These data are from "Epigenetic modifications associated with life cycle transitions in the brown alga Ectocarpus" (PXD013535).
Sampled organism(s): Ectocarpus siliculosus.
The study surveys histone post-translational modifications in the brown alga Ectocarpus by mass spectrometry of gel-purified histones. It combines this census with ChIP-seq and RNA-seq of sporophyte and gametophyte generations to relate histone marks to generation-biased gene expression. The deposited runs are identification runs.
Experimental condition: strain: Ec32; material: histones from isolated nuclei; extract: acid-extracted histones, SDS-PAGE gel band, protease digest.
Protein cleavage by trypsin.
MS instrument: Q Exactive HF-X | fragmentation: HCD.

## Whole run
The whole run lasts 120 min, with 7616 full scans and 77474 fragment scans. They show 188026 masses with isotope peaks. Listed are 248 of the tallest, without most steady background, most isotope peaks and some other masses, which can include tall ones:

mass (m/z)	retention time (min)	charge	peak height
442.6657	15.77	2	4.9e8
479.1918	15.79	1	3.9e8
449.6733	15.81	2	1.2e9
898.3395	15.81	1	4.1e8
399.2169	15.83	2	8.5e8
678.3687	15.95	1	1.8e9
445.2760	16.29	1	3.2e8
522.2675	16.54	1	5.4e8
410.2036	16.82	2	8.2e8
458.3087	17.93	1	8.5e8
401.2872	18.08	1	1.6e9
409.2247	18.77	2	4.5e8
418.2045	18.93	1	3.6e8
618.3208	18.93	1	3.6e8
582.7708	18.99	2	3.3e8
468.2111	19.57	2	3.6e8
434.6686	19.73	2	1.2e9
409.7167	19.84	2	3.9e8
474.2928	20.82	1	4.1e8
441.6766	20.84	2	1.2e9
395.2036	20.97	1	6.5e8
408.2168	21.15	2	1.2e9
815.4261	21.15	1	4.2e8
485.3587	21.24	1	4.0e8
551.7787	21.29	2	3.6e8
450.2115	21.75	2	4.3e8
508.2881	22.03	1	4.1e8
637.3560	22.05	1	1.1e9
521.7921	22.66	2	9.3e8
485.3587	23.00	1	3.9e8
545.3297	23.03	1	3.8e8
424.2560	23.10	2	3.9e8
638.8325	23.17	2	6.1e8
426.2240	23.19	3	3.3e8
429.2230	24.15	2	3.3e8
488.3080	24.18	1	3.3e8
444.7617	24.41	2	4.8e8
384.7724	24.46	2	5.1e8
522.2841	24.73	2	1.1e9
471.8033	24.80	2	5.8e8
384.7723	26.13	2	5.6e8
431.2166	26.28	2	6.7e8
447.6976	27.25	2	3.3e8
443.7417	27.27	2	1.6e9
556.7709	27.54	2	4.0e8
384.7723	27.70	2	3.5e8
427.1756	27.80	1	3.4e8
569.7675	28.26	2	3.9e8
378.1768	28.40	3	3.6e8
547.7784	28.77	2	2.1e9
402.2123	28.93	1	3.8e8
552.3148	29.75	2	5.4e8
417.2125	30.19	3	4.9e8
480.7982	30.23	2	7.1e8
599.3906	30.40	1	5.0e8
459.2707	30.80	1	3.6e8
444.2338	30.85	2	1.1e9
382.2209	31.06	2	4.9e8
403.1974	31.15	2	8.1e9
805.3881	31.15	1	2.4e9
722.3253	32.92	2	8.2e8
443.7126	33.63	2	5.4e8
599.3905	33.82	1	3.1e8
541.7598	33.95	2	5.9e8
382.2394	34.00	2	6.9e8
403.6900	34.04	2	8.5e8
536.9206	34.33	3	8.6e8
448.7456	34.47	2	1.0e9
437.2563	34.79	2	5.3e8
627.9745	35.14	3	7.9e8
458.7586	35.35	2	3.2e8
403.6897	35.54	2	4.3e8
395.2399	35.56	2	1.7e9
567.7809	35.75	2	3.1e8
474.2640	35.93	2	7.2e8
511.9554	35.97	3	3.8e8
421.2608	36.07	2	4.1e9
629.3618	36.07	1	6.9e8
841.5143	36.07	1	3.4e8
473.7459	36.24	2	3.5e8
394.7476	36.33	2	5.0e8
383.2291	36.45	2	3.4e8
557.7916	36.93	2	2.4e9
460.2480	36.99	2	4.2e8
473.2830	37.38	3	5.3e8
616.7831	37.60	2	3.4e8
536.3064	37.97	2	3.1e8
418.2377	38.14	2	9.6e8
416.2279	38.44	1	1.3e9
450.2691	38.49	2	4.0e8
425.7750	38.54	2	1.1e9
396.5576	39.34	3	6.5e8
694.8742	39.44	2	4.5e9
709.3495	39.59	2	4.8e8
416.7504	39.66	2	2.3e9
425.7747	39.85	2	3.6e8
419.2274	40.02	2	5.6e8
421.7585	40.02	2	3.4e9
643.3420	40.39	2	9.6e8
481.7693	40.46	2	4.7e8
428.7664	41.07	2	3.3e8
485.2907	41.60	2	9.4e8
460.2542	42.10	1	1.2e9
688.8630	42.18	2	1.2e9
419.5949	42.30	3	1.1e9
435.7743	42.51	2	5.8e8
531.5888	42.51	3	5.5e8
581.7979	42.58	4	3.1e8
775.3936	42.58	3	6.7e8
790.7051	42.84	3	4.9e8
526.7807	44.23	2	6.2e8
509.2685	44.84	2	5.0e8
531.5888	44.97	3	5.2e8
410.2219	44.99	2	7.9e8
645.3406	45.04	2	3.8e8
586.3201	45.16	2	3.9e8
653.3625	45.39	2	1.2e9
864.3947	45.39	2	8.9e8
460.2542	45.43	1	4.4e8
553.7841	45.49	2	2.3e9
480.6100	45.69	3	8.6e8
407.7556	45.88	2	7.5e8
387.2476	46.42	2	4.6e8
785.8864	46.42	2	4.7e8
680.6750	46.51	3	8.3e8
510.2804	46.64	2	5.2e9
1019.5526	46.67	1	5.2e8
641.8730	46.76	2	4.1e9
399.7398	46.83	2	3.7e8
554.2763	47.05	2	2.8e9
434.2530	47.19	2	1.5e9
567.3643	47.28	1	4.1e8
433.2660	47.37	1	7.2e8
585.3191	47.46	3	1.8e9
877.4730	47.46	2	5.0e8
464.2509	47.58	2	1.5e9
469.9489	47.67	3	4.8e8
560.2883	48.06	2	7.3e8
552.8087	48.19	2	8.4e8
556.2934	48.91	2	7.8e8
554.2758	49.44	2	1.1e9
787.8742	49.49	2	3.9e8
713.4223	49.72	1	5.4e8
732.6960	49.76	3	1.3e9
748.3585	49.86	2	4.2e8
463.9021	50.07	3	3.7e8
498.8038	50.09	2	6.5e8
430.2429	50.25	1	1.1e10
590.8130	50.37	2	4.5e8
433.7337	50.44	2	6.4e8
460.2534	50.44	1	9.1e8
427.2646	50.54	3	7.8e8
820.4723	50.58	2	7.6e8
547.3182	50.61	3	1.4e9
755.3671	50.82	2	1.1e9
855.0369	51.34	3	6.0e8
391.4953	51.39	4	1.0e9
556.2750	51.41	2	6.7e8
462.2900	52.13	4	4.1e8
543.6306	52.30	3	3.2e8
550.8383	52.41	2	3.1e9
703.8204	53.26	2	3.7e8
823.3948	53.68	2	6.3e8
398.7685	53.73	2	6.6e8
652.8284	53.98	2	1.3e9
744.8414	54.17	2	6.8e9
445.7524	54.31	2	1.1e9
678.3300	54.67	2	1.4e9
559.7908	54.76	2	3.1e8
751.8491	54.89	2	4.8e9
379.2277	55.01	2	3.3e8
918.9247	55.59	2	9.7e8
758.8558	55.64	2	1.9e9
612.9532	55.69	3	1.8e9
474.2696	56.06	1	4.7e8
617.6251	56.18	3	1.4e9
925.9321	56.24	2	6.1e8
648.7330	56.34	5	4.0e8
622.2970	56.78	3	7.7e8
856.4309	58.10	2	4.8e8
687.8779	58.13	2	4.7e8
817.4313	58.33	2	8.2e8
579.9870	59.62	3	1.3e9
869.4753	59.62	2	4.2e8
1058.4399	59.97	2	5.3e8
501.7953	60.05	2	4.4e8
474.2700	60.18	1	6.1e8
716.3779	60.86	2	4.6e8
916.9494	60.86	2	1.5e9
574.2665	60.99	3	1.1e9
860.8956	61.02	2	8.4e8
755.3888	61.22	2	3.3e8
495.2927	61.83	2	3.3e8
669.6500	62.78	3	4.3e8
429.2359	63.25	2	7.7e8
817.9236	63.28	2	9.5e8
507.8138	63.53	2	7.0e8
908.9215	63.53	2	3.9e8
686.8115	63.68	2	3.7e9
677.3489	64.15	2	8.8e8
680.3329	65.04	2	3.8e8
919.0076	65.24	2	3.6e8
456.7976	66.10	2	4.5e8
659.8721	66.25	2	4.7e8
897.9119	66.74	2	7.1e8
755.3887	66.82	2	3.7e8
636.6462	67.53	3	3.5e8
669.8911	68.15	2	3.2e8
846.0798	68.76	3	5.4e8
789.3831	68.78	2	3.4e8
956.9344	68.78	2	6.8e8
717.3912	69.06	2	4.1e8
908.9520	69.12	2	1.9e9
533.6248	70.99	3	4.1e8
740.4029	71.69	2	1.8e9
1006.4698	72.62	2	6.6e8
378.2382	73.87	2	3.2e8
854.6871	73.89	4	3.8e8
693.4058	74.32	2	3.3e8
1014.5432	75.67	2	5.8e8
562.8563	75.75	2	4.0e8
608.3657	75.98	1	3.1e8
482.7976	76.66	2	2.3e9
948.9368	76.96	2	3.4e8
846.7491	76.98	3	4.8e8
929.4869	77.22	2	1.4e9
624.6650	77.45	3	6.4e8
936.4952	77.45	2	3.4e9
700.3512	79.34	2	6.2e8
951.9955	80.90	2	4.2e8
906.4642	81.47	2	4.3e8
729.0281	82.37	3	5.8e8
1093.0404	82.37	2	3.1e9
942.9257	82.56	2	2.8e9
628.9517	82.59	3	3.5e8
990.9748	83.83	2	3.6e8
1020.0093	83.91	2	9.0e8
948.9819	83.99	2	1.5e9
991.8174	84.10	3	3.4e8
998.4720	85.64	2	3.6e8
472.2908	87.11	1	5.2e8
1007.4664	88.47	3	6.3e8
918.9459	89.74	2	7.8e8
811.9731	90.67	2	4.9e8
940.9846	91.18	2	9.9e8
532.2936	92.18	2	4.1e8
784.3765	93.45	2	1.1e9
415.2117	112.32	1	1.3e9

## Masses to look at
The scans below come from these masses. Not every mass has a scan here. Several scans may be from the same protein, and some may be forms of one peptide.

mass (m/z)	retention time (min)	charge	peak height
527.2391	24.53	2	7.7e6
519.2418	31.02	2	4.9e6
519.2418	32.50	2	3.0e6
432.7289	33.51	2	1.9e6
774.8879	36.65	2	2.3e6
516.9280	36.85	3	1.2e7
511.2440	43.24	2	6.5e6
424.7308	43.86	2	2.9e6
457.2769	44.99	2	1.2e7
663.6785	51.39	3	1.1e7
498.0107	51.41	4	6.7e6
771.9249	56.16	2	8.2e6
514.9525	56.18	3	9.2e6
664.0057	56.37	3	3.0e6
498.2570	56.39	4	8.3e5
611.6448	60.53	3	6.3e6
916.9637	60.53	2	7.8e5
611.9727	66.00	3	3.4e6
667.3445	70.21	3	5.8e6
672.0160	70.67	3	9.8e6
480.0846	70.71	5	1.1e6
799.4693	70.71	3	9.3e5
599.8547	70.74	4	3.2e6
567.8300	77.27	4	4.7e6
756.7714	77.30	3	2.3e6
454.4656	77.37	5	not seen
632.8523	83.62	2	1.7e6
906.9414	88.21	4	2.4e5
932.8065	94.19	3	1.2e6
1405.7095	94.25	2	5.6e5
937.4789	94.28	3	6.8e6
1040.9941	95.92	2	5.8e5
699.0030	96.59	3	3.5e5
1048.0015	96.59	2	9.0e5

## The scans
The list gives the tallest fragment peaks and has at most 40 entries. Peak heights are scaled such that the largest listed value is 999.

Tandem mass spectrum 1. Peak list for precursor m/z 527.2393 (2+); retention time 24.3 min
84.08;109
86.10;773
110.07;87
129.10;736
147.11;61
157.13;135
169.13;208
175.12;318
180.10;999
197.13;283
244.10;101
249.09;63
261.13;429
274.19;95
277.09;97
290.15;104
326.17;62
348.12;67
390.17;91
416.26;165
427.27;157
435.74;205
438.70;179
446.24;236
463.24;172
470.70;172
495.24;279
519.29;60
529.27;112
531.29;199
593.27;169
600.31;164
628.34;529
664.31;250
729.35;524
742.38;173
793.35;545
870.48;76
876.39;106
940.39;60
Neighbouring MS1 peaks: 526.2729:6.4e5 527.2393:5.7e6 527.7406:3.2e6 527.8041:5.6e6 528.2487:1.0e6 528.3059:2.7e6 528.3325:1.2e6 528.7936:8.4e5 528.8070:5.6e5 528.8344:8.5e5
First choice: LM(ox)EAM(ox)GVDR 99%
Source protein: ribose-phosphate diphosphokinase (Esi_0252_0005, D7FTL1)
Annotated peaks: immonium L/I (86.10) | y1 (175.12) | b2-64 (197.13) | b2 (261.13) | y2 (290.15) | b3-64 (326.17) | internal M(ox)EA (348.12) | b3 (390.17) | y8-64^2+ (438.70) | y4 (446.24) | y8^2+ (470.70) | p-64^2+ (495.24) | y5-64 (529.27) | y5 (593.27) | y6-64 (600.31) | y6 (664.31) | y7-64 (729.35) | y7 (793.35) | y8-64 (876.39) | y8 (940.39)

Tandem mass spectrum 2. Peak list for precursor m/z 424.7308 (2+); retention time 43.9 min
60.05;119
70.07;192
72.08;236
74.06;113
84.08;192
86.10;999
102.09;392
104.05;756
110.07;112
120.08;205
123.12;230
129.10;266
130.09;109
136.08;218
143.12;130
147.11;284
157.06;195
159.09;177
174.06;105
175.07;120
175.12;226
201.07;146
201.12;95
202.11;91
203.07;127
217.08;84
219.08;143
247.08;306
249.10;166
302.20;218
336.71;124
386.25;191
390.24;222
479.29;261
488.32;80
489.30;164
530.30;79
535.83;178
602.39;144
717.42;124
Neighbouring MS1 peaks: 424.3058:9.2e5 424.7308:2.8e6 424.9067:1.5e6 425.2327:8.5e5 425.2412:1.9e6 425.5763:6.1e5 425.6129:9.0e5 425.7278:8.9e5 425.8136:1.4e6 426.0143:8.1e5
First choice: MDLVGSVK 99%
Source protein: ribose-phosphate diphosphokinase (Esi_0252_0005, D7FTL1)
Annotated peaks: immonium S (60.05) | immonium V (72.08) | immonium K-17 (84.08) | immonium L/I (86.10) | immonium M (104.05) | y1-18 (129.10) | y1-17 (130.09) | y1 (147.11) | a2 (219.08) | b2 (247.08) | y4 (390.24) | y5 (489.30) | y6 (602.39) | y7 (717.42)

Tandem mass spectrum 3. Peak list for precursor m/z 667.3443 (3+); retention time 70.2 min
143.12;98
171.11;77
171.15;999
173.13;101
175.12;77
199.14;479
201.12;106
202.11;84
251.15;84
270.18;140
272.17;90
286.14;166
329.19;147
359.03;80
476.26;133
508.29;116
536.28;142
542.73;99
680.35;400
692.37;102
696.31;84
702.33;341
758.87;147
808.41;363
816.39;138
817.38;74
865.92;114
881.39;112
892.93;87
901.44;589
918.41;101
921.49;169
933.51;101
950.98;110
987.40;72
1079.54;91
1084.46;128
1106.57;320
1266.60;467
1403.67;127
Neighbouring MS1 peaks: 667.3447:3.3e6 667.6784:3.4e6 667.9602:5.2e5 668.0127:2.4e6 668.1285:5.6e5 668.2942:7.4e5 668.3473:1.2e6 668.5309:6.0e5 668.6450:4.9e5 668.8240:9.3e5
First choice: VVAVDLHC(cam)GQIQGFFGPR 99%
Source protein: ribose-phosphate diphosphokinase (Esi_0252_0005, D7FTL1)
Annotated peaks: internal VA-28 (143.12) | internal VA (171.11) | a2 (171.15) | y1 (175.12) | b2 (199.14) | internal LH (251.15) | b3 (270.18) | y2 (272.17) | internal AVD (286.14) | y3 (329.19) | y4 (476.26) | y6 (680.35) | y12^2+ (702.33) | y13^2+ (758.87) | y7 (808.41) | y14^2+ (816.39) | y15^2+ (865.92) | y16-17^2+ (892.93) | y16^2+ (901.44) | y8 (921.49) | y17^2+ (950.98) | b10 (1079.54) | y10 (1106.57) | y11 (1266.60) | y12 (1403.67)

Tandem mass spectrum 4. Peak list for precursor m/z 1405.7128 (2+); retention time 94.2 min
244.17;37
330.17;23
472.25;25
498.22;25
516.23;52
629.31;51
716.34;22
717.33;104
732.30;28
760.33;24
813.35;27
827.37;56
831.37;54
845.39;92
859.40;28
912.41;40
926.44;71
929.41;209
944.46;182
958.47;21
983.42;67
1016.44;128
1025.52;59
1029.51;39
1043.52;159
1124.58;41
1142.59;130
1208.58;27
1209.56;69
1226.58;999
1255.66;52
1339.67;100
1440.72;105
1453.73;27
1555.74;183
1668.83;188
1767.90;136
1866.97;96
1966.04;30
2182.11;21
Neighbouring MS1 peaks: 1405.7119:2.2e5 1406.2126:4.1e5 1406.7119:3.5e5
First choice: LADSELSEVVVLDTIPLSPDC(pam)ANNPK 75% / none of these 25%
Source protein: ribose-phosphate diphosphokinase (Esi_0252_0005, D7FTL1), if the peptide is right
Annotated peaks: y2 (244.17) | internal SEL (330.17) | y4 (472.25) | b5-18 (498.22) | b5 (516.23) | b6 (629.31) | b7 (716.34) | y6 (717.33) | b8 (845.39) | b9-18 (926.44) | y8 (929.41) | b9 (944.46) | y9 (1016.44) | b10-18 (1025.52) | b10 (1043.52) | b11-18 (1124.58) | b11 (1142.59) | y11-18 (1208.58) | y11-17 (1209.56) | y11 (1226.58) | y12 (1339.67) | y13 (1440.72) | b14-18 (1453.73) | y14 (1555.74) | y15 (1668.83) | y16 (1767.90) | y17 (1866.97) | y18 (1966.04) | y20 (2182.11)

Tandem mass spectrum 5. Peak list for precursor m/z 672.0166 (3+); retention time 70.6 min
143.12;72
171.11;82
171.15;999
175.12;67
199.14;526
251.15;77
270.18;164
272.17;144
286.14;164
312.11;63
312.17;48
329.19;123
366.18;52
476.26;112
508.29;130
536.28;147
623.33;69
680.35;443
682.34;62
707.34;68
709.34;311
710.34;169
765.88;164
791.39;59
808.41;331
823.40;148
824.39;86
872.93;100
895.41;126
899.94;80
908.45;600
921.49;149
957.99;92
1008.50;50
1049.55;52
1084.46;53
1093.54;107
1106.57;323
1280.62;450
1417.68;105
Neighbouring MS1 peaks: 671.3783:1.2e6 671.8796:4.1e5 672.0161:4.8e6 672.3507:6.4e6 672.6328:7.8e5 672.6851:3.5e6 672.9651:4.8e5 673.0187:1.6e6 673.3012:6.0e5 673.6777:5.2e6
Compared with scan 3, this peptide measures about 14.02 Da heavier. Shared peaks include that scan's y1, y2, y3, y4, y6, y7, y8 and y10. Moved by the same mass, divided by the ion's charge: scan 3's b10 to 1093.54, y11 to 1280.62, y12 to 1417.68, y12^2+ to 709.34, y13^2+ to 765.88.
First choice: VVAVDLHC(pam)GQIQGFFGPR 85% / none of these 15%
Source protein: ribose-phosphate diphosphokinase (Esi_0252_0005, D7FTL1)
Annotated peaks: internal VA-28 (143.12) | internal VA (171.11) | a2 (171.15) | y1 (175.12) | b2 (199.14) | internal LH (251.15) | b3 (270.18) | y2 (272.17) | internal AVD (286.14) | internal HC(pam) (312.11) | y5^2+ (312.17) | y3 (329.19) | internal DLH (366.18) | y4 (476.26) | y5 (623.33) | y6 (680.35) | y12^2+ (709.34) | y13^2+ (765.88) | y7-17 (791.39) | y7 (808.41) | y14^2+ (823.40) | y15^2+ (872.93) | y16-17^2+ (899.94) | y8 (921.49) | y17^2+ (957.99) | y9 (1049.55) | b10 (1093.54) | y10 (1106.57) | y11 (1280.62) | y12 (1417.68)

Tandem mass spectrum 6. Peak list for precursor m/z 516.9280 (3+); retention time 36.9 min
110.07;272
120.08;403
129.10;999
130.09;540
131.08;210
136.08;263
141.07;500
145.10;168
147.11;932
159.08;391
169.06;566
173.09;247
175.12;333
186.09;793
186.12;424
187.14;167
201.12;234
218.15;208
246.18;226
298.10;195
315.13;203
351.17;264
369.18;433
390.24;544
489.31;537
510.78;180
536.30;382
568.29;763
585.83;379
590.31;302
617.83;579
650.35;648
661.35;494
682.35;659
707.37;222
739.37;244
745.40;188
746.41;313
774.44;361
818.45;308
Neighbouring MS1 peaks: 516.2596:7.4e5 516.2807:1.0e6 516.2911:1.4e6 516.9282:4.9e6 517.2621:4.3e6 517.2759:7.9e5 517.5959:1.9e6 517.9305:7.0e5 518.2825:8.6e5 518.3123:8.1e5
Relative to scan 2, this peptide measures about 700.32 Da heavier. Shared peaks include that scan's y1, y4 and y5.
First choice: ANEVDRM(ox)DLVGSVK 99%
Source protein: ribose-phosphate diphosphokinase (Esi_0252_0005, D7FTL1)
Annotated peaks: y1-18 (129.10) | y1-17 (130.09) | y1 (147.11) | b2-17 (169.06) | b2 (186.09) | y2 (246.18) | b3-17 (298.10) | b3 (315.13) | y4 (390.24) | y5 (489.31) | y9^2+ (510.78) | y10-64^2+ (536.30) | y10^2+ (568.29) | y11-64^2+ (585.83) | y11^2+ (617.83) | y12-64^2+ (650.35) | y12^2+ (682.35) | y13-64^2+ (707.37) | y13^2+ (739.37)

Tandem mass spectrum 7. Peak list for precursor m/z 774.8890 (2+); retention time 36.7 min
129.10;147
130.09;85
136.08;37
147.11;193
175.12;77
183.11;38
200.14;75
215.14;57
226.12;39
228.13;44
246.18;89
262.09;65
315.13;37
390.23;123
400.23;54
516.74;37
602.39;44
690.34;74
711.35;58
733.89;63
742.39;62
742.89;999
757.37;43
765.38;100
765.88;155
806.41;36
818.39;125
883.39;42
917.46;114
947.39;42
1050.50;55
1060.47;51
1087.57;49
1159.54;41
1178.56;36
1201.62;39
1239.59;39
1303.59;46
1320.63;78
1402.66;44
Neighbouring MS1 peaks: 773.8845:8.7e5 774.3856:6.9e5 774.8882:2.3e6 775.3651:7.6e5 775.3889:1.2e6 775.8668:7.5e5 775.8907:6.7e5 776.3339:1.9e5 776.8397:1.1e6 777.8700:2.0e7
Same neutral mass as scan 6, in a different charge state and at about the same time. Shared peaks include scan 6's b3, y1, y2 and y4.
First choice: ANEVDRM(ox)DLVGSVK 90%
Source protein: ribose-phosphate diphosphokinase (Esi_0252_0005, D7FTL1)
Annotated peaks: y1-18 (129.10) | y1-17 (130.09) | y1 (147.11) | y2 (246.18) | b3 (315.13) | y4 (390.23) | y6 (602.39) | p-64^2+ (742.89) | p-18^2+ (765.88) | b8-64 (883.39) | b8 (947.39) | b9 (1060.47) | b10 (1159.54) | b12-64 (1239.59) | b12 (1303.59) | b13 (1402.66)
Apparently also in the isolation window: M(ox)NSNGLVQAC(cam)AVNR (2+), giving y1 (175.12) | b2 (262.09) | y6 (690.34) | y7 (818.39) | y8 (917.46) | y10 (1087.57)

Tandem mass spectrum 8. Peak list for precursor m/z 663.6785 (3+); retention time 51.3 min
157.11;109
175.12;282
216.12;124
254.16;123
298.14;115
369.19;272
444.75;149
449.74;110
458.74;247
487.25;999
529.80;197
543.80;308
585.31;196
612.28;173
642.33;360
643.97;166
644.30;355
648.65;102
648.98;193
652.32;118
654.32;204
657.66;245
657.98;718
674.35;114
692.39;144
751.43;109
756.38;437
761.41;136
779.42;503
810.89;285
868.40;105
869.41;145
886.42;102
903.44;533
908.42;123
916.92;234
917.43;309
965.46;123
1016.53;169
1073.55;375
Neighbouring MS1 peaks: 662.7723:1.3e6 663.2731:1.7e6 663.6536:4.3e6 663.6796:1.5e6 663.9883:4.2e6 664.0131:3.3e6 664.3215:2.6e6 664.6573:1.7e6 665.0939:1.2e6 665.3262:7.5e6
First choice: RVFAFASHGLFNGPANQR 99%
Source protein: ribose-phosphate diphosphokinase (Esi_0252_0005, D7FTL1)
Annotated peaks: y1-18 (157.11) | y1 (175.12) | b8-18^2+ (449.74) | b8^2+ (458.74) | b9^2+ (487.25) | b10^2+ (543.80) | y5 (585.31) | y6 (642.33) | b12^2+ (674.35) | b6 (692.39) | a7 (751.43) | y7 (756.38) | b7-18 (761.41) | b7 (779.42) | y8-17 (886.42) | y8 (903.44) | y9 (1016.53) | y10 (1073.55)

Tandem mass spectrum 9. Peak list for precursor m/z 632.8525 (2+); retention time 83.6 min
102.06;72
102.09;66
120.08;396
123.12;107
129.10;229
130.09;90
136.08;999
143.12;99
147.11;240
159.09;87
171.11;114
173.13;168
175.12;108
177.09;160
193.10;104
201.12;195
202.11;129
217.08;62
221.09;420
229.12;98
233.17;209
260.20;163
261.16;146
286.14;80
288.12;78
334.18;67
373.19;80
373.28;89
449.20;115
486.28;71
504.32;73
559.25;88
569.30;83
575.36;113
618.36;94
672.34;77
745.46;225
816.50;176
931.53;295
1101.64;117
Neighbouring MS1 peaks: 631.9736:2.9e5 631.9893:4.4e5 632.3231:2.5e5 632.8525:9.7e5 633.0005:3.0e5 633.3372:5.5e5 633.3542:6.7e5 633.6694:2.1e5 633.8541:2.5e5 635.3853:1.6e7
First choice: YGLDAGLAMIIK 99%
Source protein: ribose-phosphate diphosphokinase (Esi_0252_0005, D7FTL1)
Annotated peaks: y1-18 (129.10) | y1-17 (130.09) | immonium Y (136.08) | internal GL-28 (143.12) | y1 (147.11) | internal GL (171.11) | a2 (193.10) | internal LD-28 (201.12) | b2 (221.09) | internal LD (229.12) | y2 (260.20) | internal GLD (286.14) | b3 (334.18) | internal GLAM (373.19) | y3 (373.28) | b4 (449.20) | y4 (504.32) | b6-18 (559.25) | y5 (575.36) | b7-18 (672.34) | y7 (745.46) | y8 (816.50) | y9 (931.53) | y11 (1101.64)

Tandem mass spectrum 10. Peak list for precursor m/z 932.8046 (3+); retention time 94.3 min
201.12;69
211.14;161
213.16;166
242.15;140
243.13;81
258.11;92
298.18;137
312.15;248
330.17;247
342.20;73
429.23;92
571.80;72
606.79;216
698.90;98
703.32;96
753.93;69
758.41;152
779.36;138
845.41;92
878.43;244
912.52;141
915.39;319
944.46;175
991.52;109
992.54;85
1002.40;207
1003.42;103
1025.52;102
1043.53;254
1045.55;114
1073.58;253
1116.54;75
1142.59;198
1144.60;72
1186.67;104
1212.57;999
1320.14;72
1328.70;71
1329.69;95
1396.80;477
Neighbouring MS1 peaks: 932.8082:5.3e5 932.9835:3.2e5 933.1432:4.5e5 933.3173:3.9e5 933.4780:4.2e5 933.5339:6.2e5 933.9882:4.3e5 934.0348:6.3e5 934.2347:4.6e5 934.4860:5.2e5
First choice: LADSELSEVVVLDTIPLSPDC(cam)ANNPK 60% / none of these 40%
Source protein: ribose-phosphate diphosphokinase (Esi_0252_0005, D7FTL1), if the peptide is right
Annotated peaks: internal PLS (298.18) | internal SEL-18 (312.15) | internal SEL (330.17) | internal LSEV (429.23) | y11^2+ (606.79) | y6 (703.32) | y8 (915.39) | b9 (944.46) | b10-18 (1025.52) | b10 (1043.53) | b11 (1142.59) | y11 (1212.57)
Apparently also in the isolation window: VLEQPLIADDITQLIGK (2+), giving b2 (213.16) | b3 (342.20) | y10 (1073.58) | y11 (1186.67) | y13 (1396.80)

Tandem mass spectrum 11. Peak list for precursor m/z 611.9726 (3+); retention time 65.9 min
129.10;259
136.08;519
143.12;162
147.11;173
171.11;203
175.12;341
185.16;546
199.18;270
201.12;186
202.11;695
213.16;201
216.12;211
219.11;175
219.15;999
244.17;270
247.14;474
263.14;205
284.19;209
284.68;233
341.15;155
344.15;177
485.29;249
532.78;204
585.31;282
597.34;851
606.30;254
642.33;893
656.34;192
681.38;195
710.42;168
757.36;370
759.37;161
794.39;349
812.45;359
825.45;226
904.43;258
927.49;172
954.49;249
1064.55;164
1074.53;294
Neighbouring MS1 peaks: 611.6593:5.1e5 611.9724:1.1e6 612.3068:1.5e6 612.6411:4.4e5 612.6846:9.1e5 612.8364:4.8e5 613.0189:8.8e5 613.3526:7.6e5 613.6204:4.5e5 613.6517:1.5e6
Compared with scan 8, the neutral mass is about 155.12 Da lighter. Shared peaks include scan 8's y1, y5 and y6.
First choice: VFAFASHGLFN(deam)GPANQR 99%
Source protein: ribose-phosphate diphosphokinase (Esi_0252_0005, D7FTL1)
Annotated peaks: y1 (175.12) | a2 (219.15) | b2 (247.14) | internal N(deam)GPA (341.15) | y5 (585.31) | y11^2+ (606.30) | y6 (642.33) | y7 (757.36) | y15^2+ (794.39) | y8 (904.43) | y10 (1074.53)

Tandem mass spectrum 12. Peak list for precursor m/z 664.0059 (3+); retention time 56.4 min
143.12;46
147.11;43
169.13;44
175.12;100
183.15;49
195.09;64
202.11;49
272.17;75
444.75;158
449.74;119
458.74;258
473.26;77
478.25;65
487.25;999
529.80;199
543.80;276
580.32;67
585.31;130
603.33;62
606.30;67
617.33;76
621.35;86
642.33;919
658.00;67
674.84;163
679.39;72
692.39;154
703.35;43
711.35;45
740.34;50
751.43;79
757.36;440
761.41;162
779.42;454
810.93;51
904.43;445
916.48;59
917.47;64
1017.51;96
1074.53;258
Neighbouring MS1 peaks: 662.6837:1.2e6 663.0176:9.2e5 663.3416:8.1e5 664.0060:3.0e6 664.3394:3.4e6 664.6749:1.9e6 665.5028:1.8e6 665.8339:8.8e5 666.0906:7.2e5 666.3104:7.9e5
Against scan 8, the neutral mass is about 0.98 Da heavier. Shared peaks include that scan's b6, b7, b8^2+, b9^2+, b10^2+, y1, y5 and y6. Moved by the same mass, divided by the ion's charge: that scan's b12^2+ to 674.84, y7 to 757.36, y8 to 904.43, y9 to 1017.51, y10 to 1074.53.
First choice: RVFAFASHGLFN(deam)GPANQR 99%
Source protein: ribose-phosphate diphosphokinase (Esi_0252_0005, D7FTL1)
Annotated peaks: y1 (175.12) | internal HG (195.09) | b8-18^2+ (449.74) | b8^2+ (458.74) | b9-18^2+ (478.25) | b9^2+ (487.25) | b10^2+ (543.80) | y5 (585.31) | y11^2+ (606.30) | b11^2+ (617.33) | b5 (621.35) | y6 (642.33) | p-18^3+ (658.00) | b12^2+ (674.84) | b6 (692.39) | b13^2+ (703.35) | y7-17 (740.34) | a7 (751.43) | y7 (757.36) | b7-18 (761.41) | b7 (779.42) | y8 (904.43) | b8 (916.48) | b8 isotope (917.47) | y9 (1017.51) | y10 (1074.53)

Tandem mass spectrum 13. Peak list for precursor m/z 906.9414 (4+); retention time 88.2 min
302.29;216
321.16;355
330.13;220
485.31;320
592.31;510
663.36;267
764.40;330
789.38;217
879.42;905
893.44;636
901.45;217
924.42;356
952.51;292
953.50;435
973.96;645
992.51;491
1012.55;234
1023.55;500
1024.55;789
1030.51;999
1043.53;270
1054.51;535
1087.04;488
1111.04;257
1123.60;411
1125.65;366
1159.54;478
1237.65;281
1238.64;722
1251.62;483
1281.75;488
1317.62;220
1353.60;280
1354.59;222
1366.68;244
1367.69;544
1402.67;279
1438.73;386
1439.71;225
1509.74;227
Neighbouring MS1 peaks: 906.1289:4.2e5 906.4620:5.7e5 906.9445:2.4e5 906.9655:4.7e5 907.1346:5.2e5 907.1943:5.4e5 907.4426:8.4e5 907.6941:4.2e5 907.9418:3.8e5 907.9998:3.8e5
First choice: ANEVDRM(ox)DLVGSVKDSDVIIVDDMIDTAGTLC(pam)K 40% / none of these 60%
Source protein: ribose-phosphate diphosphokinase (Esi_0252_0005, D7FTL1), if the peptide is right
Annotated peaks: y2 (321.16) | internal VDD (330.13) | y5 (592.31) | y6 (663.36) | y7 (764.40) | y8 (879.42) | y25^3+ (893.44) | b17^2+ (924.42) | b18^2+ (973.96) | y9 (992.51) | b19^2+ (1030.51) | b20^2+ (1087.04) | b10 (1159.54) | b23^2+ (1251.62) | y12 (1353.60) | b13 (1402.67)

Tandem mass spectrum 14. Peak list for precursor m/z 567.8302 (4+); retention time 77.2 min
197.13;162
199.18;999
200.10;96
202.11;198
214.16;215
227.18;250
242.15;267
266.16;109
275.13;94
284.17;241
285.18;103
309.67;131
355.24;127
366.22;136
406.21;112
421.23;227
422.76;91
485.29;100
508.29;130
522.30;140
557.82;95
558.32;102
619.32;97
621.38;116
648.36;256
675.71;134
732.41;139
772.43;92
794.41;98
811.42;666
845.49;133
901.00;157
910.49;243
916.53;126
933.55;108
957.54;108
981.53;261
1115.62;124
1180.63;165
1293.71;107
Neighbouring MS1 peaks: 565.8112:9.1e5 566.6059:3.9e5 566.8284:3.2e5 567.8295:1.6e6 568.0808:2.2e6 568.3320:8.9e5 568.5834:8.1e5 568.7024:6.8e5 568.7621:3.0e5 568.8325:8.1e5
First choice: IIQLSVAHLLAQAVYNIHHK 99%
Source protein: ribose-phosphate diphosphokinase (Esi_0252_0005, D7FTL1)
Annotated peaks: a2 (199.18) | internal AQ (200.10) | internal IQ-28 (214.16) | b2 (227.18) | internal IQ (242.15) | y2-18 (266.16) | internal HH (275.13) | y2 (284.17) | b3 (355.24) | y6^2+ (406.21) | y3 (421.23) | b8-18^2+ (422.76) | y5 (648.36) | y13^2+ (772.43) | y6 (811.42) | b8-17 (845.49) | y16^2+ (901.00) | y7 (910.49) | y17^2+ (957.54) | y8 (981.53) | y10 (1180.63) | y11 (1293.71)

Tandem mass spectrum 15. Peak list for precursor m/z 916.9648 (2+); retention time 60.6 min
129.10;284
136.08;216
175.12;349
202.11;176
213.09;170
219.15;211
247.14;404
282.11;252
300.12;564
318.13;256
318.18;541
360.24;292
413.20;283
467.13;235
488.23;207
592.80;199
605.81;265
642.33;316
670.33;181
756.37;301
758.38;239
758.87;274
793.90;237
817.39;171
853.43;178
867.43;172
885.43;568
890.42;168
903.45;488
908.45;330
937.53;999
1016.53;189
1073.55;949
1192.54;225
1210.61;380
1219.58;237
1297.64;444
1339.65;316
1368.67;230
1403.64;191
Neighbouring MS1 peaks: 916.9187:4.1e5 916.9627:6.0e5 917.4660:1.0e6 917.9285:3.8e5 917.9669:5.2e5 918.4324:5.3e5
Compared with scan 11, this peptide measures about 0.98 Da lighter. The peaks in common include that scan's b2, y1 and y6. Shifted by that mass, divided by the ion's charge: scan 11's y7 to 756.37, y8 to 903.45, y10 to 1073.55, y11^2+ to 605.81, y15^2+ to 793.90.
First choice: VFAFASHGLFNGPANQR 99%
Source protein: ribose-phosphate diphosphokinase (Esi_0252_0005, D7FTL1)
Annotated peaks: y1 (175.12) | a2 (219.15) | b2 (247.14) | b3 (318.18) | y11^2+ (605.81) | y6 (642.33) | y7 (756.37) | y14^2+ (758.38) | y15^2+ (793.90) | b8 (817.39) | y16^2+ (867.43) | y8 (903.45) | p-17^2+ (908.45) | y9 (1016.53) | y10 (1073.55) | y11 (1210.61) | y12 (1297.64) | y13 (1368.67)

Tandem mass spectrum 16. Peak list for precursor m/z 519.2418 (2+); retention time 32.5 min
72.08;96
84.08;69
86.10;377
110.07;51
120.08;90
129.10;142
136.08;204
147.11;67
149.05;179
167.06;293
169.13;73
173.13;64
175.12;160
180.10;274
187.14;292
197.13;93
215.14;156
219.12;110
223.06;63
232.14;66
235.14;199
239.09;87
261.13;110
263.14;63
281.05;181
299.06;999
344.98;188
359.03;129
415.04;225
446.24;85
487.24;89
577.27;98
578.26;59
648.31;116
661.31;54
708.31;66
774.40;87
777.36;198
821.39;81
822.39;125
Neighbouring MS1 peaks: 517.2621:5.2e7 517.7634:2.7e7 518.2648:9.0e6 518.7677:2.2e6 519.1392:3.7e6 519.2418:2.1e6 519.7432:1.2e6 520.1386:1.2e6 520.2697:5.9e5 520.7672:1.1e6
Relative to scan 1, the neutral mass is about 15.99 Da lighter. Recurring here: scan 1's b2, y1 and y4. Moved by the same mass: scan 1's y5 to 577.27, y6 to 648.31, y7 to 777.36.
First choice: LM(ox)EAMGVDR 99%
Source protein: ribose-phosphate diphosphokinase (Esi_0252_0005, D7FTL1)
Annotated peaks: immonium V (72.08) | immonium L/I (86.10) | y1 (175.12) | b2-64 (197.13) | b2 (261.13) | y4 (446.24) | p-64^2+ (487.24) | y5 (577.27) | y6 (648.31) | y7 (777.36)

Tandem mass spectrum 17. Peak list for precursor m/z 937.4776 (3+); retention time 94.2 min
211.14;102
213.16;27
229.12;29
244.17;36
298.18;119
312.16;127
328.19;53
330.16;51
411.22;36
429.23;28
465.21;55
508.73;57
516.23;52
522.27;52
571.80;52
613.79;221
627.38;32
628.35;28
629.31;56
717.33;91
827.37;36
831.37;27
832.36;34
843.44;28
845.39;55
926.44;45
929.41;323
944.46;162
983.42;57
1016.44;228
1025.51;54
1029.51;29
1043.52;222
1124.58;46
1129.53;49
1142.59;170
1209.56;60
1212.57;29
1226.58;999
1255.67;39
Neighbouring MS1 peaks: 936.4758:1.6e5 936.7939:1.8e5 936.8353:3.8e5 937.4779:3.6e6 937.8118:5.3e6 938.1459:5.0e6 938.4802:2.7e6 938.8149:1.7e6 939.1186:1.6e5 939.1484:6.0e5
First choice: LADSELSEVVVLDTIPLSPDC(pam)ANNPK 70% / none of these 30%
Source protein: ribose-phosphate diphosphokinase (Esi_0252_0005, D7FTL1), if the peptide is right
Annotated peaks: internal IP (211.14) | internal VL (213.16) | internal EV (229.12) | y2 (244.17) | internal PLS (298.18) | internal SEL-18 (312.16) | internal EVV (328.19) | internal SEL (330.16) | internal LSEV (429.23) | y8^2+ (465.21) | y9^2+ (508.73) | b5 (516.23) | y11^2+ (613.79) | b6 (629.31) | y6 (717.33) | b8-18 (827.37) | y7 (832.36) | b8 (845.39) | b9-18 (926.44) | y8 (929.41) | b9 (944.46) | y9 (1016.44) | b10-18 (1025.51) | b10 (1043.52) | b11-18 (1124.58) | y10 (1129.53) | b11 (1142.59) | y11-17 (1209.56) | y11 (1226.58) | b12 (1255.67)

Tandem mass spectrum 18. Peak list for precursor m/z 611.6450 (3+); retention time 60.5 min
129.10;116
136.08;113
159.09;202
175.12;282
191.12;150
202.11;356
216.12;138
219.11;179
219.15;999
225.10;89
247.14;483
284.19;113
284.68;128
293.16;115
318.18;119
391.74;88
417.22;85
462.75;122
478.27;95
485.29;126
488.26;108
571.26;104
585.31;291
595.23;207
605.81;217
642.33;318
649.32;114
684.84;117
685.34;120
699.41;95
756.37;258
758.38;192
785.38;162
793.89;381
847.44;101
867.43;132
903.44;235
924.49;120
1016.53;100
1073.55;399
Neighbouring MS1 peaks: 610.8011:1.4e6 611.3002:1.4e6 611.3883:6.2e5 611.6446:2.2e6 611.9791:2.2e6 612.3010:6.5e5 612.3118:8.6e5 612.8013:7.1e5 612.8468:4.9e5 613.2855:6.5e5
Same neutral mass as scan 15, in a different charge state and at about the same time. The peaks in common include scan 15's y7, y8, y9, y10, y11^2+, y14^2+, y15^2+ and y16^2+.
First choice: VFAFASHGLFNGPANQR 99%
Source protein: ribose-phosphate diphosphokinase (Esi_0252_0005, D7FTL1)
Annotated peaks: y1 (175.12) | internal FA-28 (191.12) | internal FA (219.11) | a2 (219.15) | internal SH (225.10) | b2 (247.14) | y5^2+ (293.16) | b3 (318.18) | y3 (417.22) | y4 (488.26) | y5 (585.31) | y11^2+ (605.81) | y6 (642.33) | y12^2+ (649.32) | y13^2+ (684.84) | y13^2+ isotope (685.34) | y7 (756.37) | y14^2+ (758.38) | y15-17^2+ (785.38) | y15^2+ (793.89) | y16^2+ (867.43) | y8 (903.44) | y9 (1016.53) | y10 (1073.55)

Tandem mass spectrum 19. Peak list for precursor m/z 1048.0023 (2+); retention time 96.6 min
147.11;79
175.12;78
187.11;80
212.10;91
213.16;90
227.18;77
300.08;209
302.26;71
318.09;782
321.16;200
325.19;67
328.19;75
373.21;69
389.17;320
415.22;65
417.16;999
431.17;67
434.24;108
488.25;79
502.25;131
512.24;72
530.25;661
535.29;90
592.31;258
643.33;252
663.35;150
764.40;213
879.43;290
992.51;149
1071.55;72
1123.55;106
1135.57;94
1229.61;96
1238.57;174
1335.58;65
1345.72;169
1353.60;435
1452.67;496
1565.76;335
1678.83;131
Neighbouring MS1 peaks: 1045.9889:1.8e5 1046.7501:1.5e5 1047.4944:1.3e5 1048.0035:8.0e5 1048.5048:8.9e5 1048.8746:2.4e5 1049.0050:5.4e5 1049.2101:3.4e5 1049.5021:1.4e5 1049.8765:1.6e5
First choice: DSDVIIVDDMIDTAGTLC(pam)K 90%
Source protein: ribose-phosphate diphosphokinase (Esi_0252_0005, D7FTL1)
Annotated peaks: y1 (147.11) | internal VI (213.16) | internal II (227.18) | b3-18 (300.08) | b3 (318.09) | y2 (321.16) | internal DVI (328.19) | a4 (389.17) | internal SDVI (415.22) | b4 (417.16) | y3 (434.24) | a5 (502.25) | b5-18 (512.24) | b5 (530.25) | y4 (535.29) | y5 (592.31) | b6 (643.33) | y6 (663.35) | y7 (764.40) | y8 (879.43) | y9 (992.51) | y10 (1123.55) | y11 (1238.57) | y12-18 (1335.58) | y12 (1353.60) | y13 (1452.67) | y14 (1565.76) | y15 (1678.83)

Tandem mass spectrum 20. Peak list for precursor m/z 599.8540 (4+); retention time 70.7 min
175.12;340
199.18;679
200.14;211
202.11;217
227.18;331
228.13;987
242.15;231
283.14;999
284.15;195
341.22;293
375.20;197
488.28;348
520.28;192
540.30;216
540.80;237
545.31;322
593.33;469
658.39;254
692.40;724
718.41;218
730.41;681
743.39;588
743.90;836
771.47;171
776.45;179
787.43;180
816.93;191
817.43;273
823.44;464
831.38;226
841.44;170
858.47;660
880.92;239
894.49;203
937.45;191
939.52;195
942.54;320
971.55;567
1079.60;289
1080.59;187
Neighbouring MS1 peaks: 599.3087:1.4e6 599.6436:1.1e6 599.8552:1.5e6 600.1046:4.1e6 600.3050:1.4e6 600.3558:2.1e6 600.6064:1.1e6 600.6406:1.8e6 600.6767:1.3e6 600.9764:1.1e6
Against scan 14, this peptide measures about 128.10 Da heavier. The peaks in common include scan 14's b2. Moved by the same mass: scan 14's y5 to 776.45 (y6 here), y6 to 939.52 (y7 here).
First choice: IIQLSVAHLLAQAVYNIHHKK 60% / none of these 40%
Source protein: ribose-phosphate diphosphokinase (Esi_0252_0005, D7FTL1), if the peptide is right
Annotated peaks: a2 (199.18) | b2 (227.18) | y6 (776.45) | y7 (939.52)

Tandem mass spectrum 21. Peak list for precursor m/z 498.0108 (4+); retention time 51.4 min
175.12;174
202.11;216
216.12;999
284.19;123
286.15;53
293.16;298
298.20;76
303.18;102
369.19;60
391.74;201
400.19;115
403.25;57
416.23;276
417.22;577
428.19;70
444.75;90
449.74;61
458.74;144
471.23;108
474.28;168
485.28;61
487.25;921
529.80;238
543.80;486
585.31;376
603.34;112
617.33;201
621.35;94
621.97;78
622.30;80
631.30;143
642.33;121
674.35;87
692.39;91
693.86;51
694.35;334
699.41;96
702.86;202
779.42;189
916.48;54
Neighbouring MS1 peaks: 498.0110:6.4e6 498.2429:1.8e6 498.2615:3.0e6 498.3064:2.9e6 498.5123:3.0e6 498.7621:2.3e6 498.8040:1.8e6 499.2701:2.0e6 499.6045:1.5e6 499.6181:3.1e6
The same neutral mass as scan 8, at another charge and at about the same time. Recurring here: that scan's b7, b8^2+, b9^2+, b10^2+, b12^2+, y1, y5 and y6.
First choice: RVFAFASHGLFNGPANQR 99%
Source protein: ribose-phosphate diphosphokinase (Esi_0252_0005, D7FTL1)
Annotated peaks: y1 (175.12) | y2-17 (286.15) | y5^2+ (293.16) | y2 (303.18) | y3-17 (400.19) | b3 (403.25) | y3 (417.22) | b8-18^2+ (449.74) | b8^2+ (458.74) | y4-17 (471.23) | b4 (474.28) | b9^2+ (487.25) | b10^2+ (543.80) | y5 (585.31) | b5-18 (603.34) | b11^2+ (617.33) | b5 (621.35) | y6 (642.33) | b12^2+ (674.35) | b6 (692.39) | b13-18^2+ (693.86) | b13-17^2+ (694.35) | b13^2+ (702.86) | b7 (779.42) | b8 (916.48)

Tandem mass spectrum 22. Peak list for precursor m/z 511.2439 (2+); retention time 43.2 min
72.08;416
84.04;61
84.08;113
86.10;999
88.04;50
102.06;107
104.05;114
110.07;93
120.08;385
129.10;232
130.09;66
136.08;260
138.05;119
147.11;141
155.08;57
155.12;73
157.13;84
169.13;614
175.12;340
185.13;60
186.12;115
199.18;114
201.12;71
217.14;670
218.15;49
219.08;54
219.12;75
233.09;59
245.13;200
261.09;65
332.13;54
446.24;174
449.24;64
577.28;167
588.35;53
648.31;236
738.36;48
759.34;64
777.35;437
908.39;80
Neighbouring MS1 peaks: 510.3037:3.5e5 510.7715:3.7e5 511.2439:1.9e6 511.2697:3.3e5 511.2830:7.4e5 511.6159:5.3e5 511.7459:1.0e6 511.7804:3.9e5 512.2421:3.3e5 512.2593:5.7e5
Compared with scan 16, this peptide measures about 16.00 Da lighter. Recurring here: that scan's y1, y4, y5, y6 and y7. Moved by the same mass: scan 16's b2 to 245.13.
First choice: LMEAMGVDR 99%
Source protein: ribose-phosphate diphosphokinase (Esi_0252_0005, D7FTL1)
Annotated peaks: immonium V (72.08) | immonium E-18 (84.04) | immonium L/I (86.10) | immonium D (88.04) | immonium E (102.06) | immonium M (104.05) | y1 (175.12) | a2 (217.14) | internal ME-28 (233.09) | b2 (245.13) | internal ME (261.09) | internal MEA (332.13) | y4 (446.24) | y5 (577.28) | y6 (648.31) | y7-18 (759.34) | y7 (777.35) | y8 (908.39)

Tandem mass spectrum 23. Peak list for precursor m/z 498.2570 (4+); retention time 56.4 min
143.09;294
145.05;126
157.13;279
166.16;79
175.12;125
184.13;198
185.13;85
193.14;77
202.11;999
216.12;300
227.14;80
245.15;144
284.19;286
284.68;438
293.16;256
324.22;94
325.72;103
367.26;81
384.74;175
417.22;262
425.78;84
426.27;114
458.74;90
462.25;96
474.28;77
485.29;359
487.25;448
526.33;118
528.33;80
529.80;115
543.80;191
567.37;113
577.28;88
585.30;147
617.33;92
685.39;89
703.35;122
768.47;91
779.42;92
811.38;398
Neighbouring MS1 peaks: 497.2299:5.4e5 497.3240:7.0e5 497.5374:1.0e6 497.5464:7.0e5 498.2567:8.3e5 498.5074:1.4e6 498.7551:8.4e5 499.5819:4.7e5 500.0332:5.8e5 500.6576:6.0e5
Same neutral mass as scan 12, at another charge and at about the same time. Shared peaks include scan 12's b7, b8^2+, b9^2+, b10^2+, b11^2+, b13^2+ and y1.
First choice: RVFAFASHGLFN(deam)GPANQR 95%
Source protein: ribose-phosphate diphosphokinase (Esi_0252_0005, D7FTL1)
Annotated peaks: y1 (175.12) | y5^2+ (293.16) | y3 (417.22) | b8^2+ (458.74) | b4 (474.28) | b9^2+ (487.25) | b10^2+ (543.80) | b11^2+ (617.33) | b13^2+ (703.35) | b7 (779.42)

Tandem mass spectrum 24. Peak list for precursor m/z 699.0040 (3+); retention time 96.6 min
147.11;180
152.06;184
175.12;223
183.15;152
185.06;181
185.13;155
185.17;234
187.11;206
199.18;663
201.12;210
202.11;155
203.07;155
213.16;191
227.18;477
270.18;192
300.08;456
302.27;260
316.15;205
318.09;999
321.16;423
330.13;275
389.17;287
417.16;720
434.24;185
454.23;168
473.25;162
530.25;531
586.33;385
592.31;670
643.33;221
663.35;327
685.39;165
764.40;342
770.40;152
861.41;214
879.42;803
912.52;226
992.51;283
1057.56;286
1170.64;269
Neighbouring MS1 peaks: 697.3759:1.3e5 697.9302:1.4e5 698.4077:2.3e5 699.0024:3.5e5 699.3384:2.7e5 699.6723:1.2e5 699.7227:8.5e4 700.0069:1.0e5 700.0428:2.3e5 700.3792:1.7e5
The same neutral mass as scan 19, in a different charge state and at about the same time. The peaks in common include scan 19's y1, y2, y3, y5, y6, y7, y8 and y9.
First choice: DSDVIIVDDMIDTAGTLC(pam)K 90%
Source protein: ribose-phosphate diphosphokinase (Esi_0252_0005, D7FTL1)
Annotated peaks: y1 (147.11) | b2-18 (185.06) | internal VI-28 (185.17) | internal II-28 (199.18) | b2 (203.07) | internal VI (213.16) | internal II (227.18) | b3-18 (300.08) | b3 (318.09) | y2 (321.16) | internal VDD (330.13) | a4 (389.17) | b4 (417.16) | y3 (434.24) | b5 (530.25) | y5 (592.31) | b6 (643.33) | y6 (663.35) | y7 (764.40) | y8-18 (861.41) | y8 (879.42) | y9 (992.51)

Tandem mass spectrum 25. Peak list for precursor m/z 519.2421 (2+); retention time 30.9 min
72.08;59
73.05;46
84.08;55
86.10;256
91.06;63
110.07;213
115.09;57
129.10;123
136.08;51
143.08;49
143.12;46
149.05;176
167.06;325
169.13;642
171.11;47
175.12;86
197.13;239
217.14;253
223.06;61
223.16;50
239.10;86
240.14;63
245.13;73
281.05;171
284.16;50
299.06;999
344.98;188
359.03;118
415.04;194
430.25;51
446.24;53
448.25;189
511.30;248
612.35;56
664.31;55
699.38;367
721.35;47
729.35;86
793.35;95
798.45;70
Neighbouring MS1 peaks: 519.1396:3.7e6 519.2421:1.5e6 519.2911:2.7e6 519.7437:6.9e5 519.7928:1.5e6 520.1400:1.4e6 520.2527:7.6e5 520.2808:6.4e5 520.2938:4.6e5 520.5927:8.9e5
Against scan 1, this peptide measures about 15.99 Da lighter. The peaks in common include that scan's y1, y4, y6 and y7. Shifted by that mass: scan 1's b2 to 245.13.
First choice: LMEAM(ox)GVDR 99%
Source protein: ribose-phosphate diphosphokinase (Esi_0252_0005, D7FTL1)
Annotated peaks: immonium V (72.08) | immonium L/I (86.10) | y1 (175.12) | a2 (217.14) | b2 (245.13) | y4 (446.24) | y6 (664.31) | y7-64 (729.35) | y7 (793.35)

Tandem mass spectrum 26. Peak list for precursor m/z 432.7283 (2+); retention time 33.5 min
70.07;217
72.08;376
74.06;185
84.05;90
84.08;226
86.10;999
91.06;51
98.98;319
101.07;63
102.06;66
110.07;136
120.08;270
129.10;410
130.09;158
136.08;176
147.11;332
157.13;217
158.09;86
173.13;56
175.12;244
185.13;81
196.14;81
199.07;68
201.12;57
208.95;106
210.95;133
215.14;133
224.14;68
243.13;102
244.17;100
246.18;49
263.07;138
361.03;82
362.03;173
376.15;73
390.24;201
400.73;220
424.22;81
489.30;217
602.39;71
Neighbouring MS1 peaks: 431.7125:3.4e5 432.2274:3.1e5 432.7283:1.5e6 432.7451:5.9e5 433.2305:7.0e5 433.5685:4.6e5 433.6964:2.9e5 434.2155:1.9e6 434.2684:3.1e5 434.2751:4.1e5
Compared with scan 2, this peptide measures about 16.00 Da heavier. The peaks in common include that scan's y1, y4, y5 and y6. Shifted by that mass: that scan's b2 to 263.07.
First choice: M(ox)DLVGSVK 99%
Source protein: ribose-phosphate diphosphokinase (Esi_0252_0005, D7FTL1)
Annotated peaks: immonium V (72.08) | immonium K-17 (84.08) | immonium L/I (86.10) | y1-18 (129.10) | y1-17 (130.09) | y1 (147.11) | b2-64 (199.07) | y2 (246.18) | b2 (263.07) | b3 (376.15) | y4 (390.24) | p-64^2+ (400.73) | p-17^2+ (424.22) | y5 (489.30) | y6 (602.39)

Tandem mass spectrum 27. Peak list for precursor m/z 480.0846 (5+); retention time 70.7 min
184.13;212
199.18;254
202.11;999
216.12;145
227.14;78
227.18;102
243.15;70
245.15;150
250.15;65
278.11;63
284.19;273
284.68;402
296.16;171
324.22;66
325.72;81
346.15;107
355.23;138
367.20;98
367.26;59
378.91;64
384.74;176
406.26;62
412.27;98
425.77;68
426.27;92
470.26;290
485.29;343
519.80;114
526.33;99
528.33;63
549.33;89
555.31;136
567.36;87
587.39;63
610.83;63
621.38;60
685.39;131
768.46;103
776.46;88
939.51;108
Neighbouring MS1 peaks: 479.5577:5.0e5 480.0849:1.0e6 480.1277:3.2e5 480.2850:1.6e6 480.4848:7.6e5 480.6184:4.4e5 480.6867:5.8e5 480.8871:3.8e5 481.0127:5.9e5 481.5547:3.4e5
Relative to scan 14, this peptide measures about 128.09 Da heavier. Recurring here: scan 14's b2 and b3. Shifted by that mass, divided by the ion's charge: scan 14's y2 to 412.27 (y3 here), y3 to 549.33 (y4 here), y5 to 776.46 (y6 here), y6 to 939.51 (y7 here), y6^2+ to 470.26 (y7^2+ here).
First choice: IIQLSVAHLLAQAVYNIHHKK 90%
Source protein: ribose-phosphate diphosphokinase (Esi_0252_0005, D7FTL1)
Annotated peaks: a2 (199.18) | b2 (227.18) | b3 (355.23) | y3 (412.27) | internal LLAQ (426.27) | y7^2+ (470.26) | y8^2+ (519.80) | y4 (549.33) | y9^2+ (555.31) | y10-17^2+ (610.83) | y6 (776.46) | y7 (939.51)

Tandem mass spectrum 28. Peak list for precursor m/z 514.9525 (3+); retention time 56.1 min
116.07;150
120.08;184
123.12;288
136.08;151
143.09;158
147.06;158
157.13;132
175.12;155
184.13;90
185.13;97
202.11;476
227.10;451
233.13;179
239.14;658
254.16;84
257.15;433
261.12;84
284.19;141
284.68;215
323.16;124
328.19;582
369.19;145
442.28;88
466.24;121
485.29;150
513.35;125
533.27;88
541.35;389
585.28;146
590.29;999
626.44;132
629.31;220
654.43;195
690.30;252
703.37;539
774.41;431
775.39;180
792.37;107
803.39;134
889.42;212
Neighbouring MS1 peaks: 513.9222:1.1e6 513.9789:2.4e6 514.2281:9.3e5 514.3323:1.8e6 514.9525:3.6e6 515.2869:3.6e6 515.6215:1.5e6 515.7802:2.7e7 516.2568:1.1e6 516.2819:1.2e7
First choice: RITAVIPYYGYAR 99%
Source protein: ribose-phosphate diphosphokinase (Esi_0252_0005, D7FTL1)
Annotated peaks: immonium Y (136.08) | y1 (175.12) | b4 (442.28) | y4 (466.24) | a5 (513.35) | b5 (541.35) | a6 (626.44) | y5 (629.31) | b6 (654.43) | y6 (792.37) | y7 (889.42)

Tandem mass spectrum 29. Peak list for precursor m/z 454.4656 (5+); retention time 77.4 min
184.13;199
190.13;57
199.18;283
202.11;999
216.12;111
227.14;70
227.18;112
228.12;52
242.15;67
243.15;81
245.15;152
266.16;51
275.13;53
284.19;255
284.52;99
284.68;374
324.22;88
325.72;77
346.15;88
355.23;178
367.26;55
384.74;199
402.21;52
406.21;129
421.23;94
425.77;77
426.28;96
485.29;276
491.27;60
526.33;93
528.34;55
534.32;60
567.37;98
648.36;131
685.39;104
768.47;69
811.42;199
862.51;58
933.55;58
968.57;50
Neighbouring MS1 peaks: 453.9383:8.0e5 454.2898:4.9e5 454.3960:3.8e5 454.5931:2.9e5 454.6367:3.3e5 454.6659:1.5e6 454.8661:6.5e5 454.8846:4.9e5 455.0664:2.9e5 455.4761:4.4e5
The same neutral mass as scan 14, at another charge and at about the same time. Recurring here: scan 14's b2, b3, y3, y5, y6 and y6^2+.
First choice: IIQLSVAHLLAQAVYNIHHK 90%
Source protein: ribose-phosphate diphosphokinase (Esi_0252_0005, D7FTL1)
Annotated peaks: a2 (199.18) | b2 (227.18) | y2-18 (266.16) | b3 (355.23) | y6^2+ (406.21) | y3 (421.23) | y8^2+ (491.27) | y4 (534.32) | y5 (648.36) | y6 (811.42) | b8 (862.51)

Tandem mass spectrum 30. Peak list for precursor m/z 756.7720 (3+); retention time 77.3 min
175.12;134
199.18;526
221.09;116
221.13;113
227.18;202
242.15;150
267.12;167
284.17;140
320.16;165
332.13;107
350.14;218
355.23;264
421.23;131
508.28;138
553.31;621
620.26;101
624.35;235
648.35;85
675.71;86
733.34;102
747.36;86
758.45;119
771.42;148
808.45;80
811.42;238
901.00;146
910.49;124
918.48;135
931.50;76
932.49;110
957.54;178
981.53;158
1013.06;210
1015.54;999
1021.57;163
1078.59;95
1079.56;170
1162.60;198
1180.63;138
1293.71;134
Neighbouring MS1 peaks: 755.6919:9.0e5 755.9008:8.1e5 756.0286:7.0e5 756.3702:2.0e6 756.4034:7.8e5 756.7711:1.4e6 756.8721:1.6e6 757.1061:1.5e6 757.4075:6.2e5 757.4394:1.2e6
The same neutral mass as scan 14, in a different charge state and at about the same time. Recurring here: that scan's y3, y6, y7, y8, y10, y11, y16^2+ and y17^2+.
First choice: IIQLSVAHLLAQAVYNIHHK 99%
Source protein: ribose-phosphate diphosphokinase (Esi_0252_0005, D7FTL1)
Annotated peaks: a2 (199.18) | b2 (227.18) | y2 (284.17) | b3 (355.23) | y3 (421.23) | y6 (811.42) | y16^2+ (901.00) | y7 (910.49) | y17^2+ (957.54) | y8 (981.53) | y18-17^2+ (1013.06) | y18^2+ (1021.57) | y10 (1180.63) | y11 (1293.71)
Apparently also in the isolation window: TTM(ox)FPFFAPPSPR (2+), giving y1 (175.12) | b3 (350.14) | y5 (553.31) | y6 (624.35) | y7 (771.42) | y8 (918.48) | y9 (1015.54) | y10 (1162.60)

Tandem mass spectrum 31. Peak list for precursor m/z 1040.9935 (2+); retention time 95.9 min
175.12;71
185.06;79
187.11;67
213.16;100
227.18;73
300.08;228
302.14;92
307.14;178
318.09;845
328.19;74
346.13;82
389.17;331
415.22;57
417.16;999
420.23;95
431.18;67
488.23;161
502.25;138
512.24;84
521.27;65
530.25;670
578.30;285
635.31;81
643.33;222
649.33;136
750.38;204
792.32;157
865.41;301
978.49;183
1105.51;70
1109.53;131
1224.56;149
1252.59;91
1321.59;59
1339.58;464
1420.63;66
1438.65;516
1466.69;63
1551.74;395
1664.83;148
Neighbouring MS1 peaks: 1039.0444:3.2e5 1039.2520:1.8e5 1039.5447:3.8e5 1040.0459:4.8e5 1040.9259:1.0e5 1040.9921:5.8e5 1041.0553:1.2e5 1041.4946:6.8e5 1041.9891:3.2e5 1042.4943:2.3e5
Compared with scan 19, the neutral mass is about 14.02 Da lighter. Shared peaks include scan 19's b3, b4, b5 and b6. Shifted by that mass: scan 19's y2 to 307.14, y3 to 420.23, y4 to 521.27, y5 to 578.30, y6 to 649.33.
First choice: DSDVIIVDDMIDTAGTLC(cam)K 99%
Source protein: ribose-phosphate diphosphokinase (Esi_0252_0005, D7FTL1)
Annotated peaks: b2-18 (185.06) | internal VI (213.16) | internal II (227.18) | b3-18 (300.08) | internal SDV (302.14) | y2 (307.14) | b3 (318.09) | internal DVI (328.19) | a4 (389.17) | internal SDVI (415.22) | b4 (417.16) | y3 (420.23) | a5 (502.25) | b5-18 (512.24) | y4 (521.27) | b5 (530.25) | y5 (578.30) | b6 (643.33) | y6 (649.33) | y7 (750.38) | y8 (865.41) | y9 (978.49) | y10 (1109.53) | y11 (1224.56) | y12 (1339.58) | y13-18 (1420.63) | y13 (1438.65) | y14 (1551.74) | y15 (1664.83)

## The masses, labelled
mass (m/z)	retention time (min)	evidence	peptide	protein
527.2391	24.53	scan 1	LM(ox)EAM(ox)GVDR	ribose-phosphate diphosphokinase (D7FTL1)
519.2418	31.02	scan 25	LMEAM(ox)GVDR	ribose-phosphate diphosphokinase (D7FTL1)
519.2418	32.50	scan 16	LM(ox)EAMGVDR	ribose-phosphate diphosphokinase (D7FTL1)
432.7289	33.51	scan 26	M(ox)DLVGSVK	ribose-phosphate diphosphokinase (D7FTL1)
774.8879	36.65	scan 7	ANEVDRM(ox)DLVGSVK	ribose-phosphate diphosphokinase (D7FTL1)
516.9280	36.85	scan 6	ANEVDRM(ox)DLVGSVK	ribose-phosphate diphosphokinase (D7FTL1)
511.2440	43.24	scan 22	LMEAMGVDR	ribose-phosphate diphosphokinase (D7FTL1)
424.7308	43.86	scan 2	MDLVGSVK	ribose-phosphate diphosphokinase (D7FTL1)
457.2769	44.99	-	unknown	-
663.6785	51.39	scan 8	RVFAFASHGLFNGPANQR	ribose-phosphate diphosphokinase (D7FTL1)
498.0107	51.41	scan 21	RVFAFASHGLFNGPANQR	ribose-phosphate diphosphokinase (D7FTL1)
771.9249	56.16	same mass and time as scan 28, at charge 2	RITAVIPYYGYAR	ribose-phosphate diphosphokinase (D7FTL1)
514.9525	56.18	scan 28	RITAVIPYYGYAR	ribose-phosphate diphosphokinase (D7FTL1)
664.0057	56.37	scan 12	RVFAFASHGLFN(deam)GPANQR	ribose-phosphate diphosphokinase (D7FTL1)
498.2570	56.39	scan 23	RVFAFASHGLFN(deam)GPANQR	ribose-phosphate diphosphokinase (D7FTL1)
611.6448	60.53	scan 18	VFAFASHGLFNGPANQR	ribose-phosphate diphosphokinase (D7FTL1)
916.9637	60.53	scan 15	VFAFASHGLFNGPANQR	ribose-phosphate diphosphokinase (D7FTL1)
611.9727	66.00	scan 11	VFAFASHGLFN(deam)GPANQR	ribose-phosphate diphosphokinase (D7FTL1)
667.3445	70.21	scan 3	VVAVDLHC(cam)GQIQGFFGPR	ribose-phosphate diphosphokinase (D7FTL1)
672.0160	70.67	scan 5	VVAVDLHC(pam)GQIQGFFGPR	ribose-phosphate diphosphokinase (D7FTL1)
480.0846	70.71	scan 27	IIQLSVAHLLAQAVYNIHHKK	ribose-phosphate diphosphokinase (D7FTL1)
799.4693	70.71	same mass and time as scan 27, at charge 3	IIQLSVAHLLAQAVYNIHHKK	ribose-phosphate diphosphokinase (D7FTL1)
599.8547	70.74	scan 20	IIQLSVAHLLAQAVYNIHHKK (uncertain)	ribose-phosphate diphosphokinase (D7FTL1), if the peptide is right
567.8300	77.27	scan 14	IIQLSVAHLLAQAVYNIHHK	ribose-phosphate diphosphokinase (D7FTL1)
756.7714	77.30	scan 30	IIQLSVAHLLAQAVYNIHHK	ribose-phosphate diphosphokinase (D7FTL1)
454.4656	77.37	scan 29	IIQLSVAHLLAQAVYNIHHK	ribose-phosphate diphosphokinase (D7FTL1)
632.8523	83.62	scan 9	YGLDAGLAMIIK	ribose-phosphate diphosphokinase (D7FTL1)
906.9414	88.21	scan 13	ANEVDRM(ox)DLVGSVKDSDVIIVDDMIDTAGTLC(pam)K (only a guess)	ribose-phosphate diphosphokinase (D7FTL1), if the peptide is right
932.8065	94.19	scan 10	LADSELSEVVVLDTIPLSPDC(cam)ANNPK (uncertain)	ribose-phosphate diphosphokinase (D7FTL1), if the peptide is right
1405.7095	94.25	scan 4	LADSELSEVVVLDTIPLSPDC(pam)ANNPK (uncertain)	ribose-phosphate diphosphokinase (D7FTL1), if the peptide is right
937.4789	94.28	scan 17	LADSELSEVVVLDTIPLSPDC(pam)ANNPK (uncertain)	ribose-phosphate diphosphokinase (D7FTL1), if the peptide is right
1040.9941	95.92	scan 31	DSDVIIVDDMIDTAGTLC(cam)K	ribose-phosphate diphosphokinase (D7FTL1)
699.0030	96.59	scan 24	DSDVIIVDDMIDTAGTLC(pam)K	ribose-phosphate diphosphokinase (D7FTL1)
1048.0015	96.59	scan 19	DSDVIIVDDMIDTAGTLC(pam)K	ribose-phosphate diphosphokinase (D7FTL1)

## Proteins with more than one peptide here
- Scans 1, 2, 3, 5, 6, 7, 8, 9, 11, 12, 14, 15, 16, 18, 19, 21, 22, 23, 24, 25, 26, 27, 28, 29, 30 and 31: 11 peptides of ribose-phosphate diphosphokinase (Esi_0252_0005, D7FTL1). These scans cover residues 225-237, 256-282, 330-341, 346-378, 390-407 and 434-454 of its 461 residues. Scans 4, 10, 13, 17 and 20 may belong here too.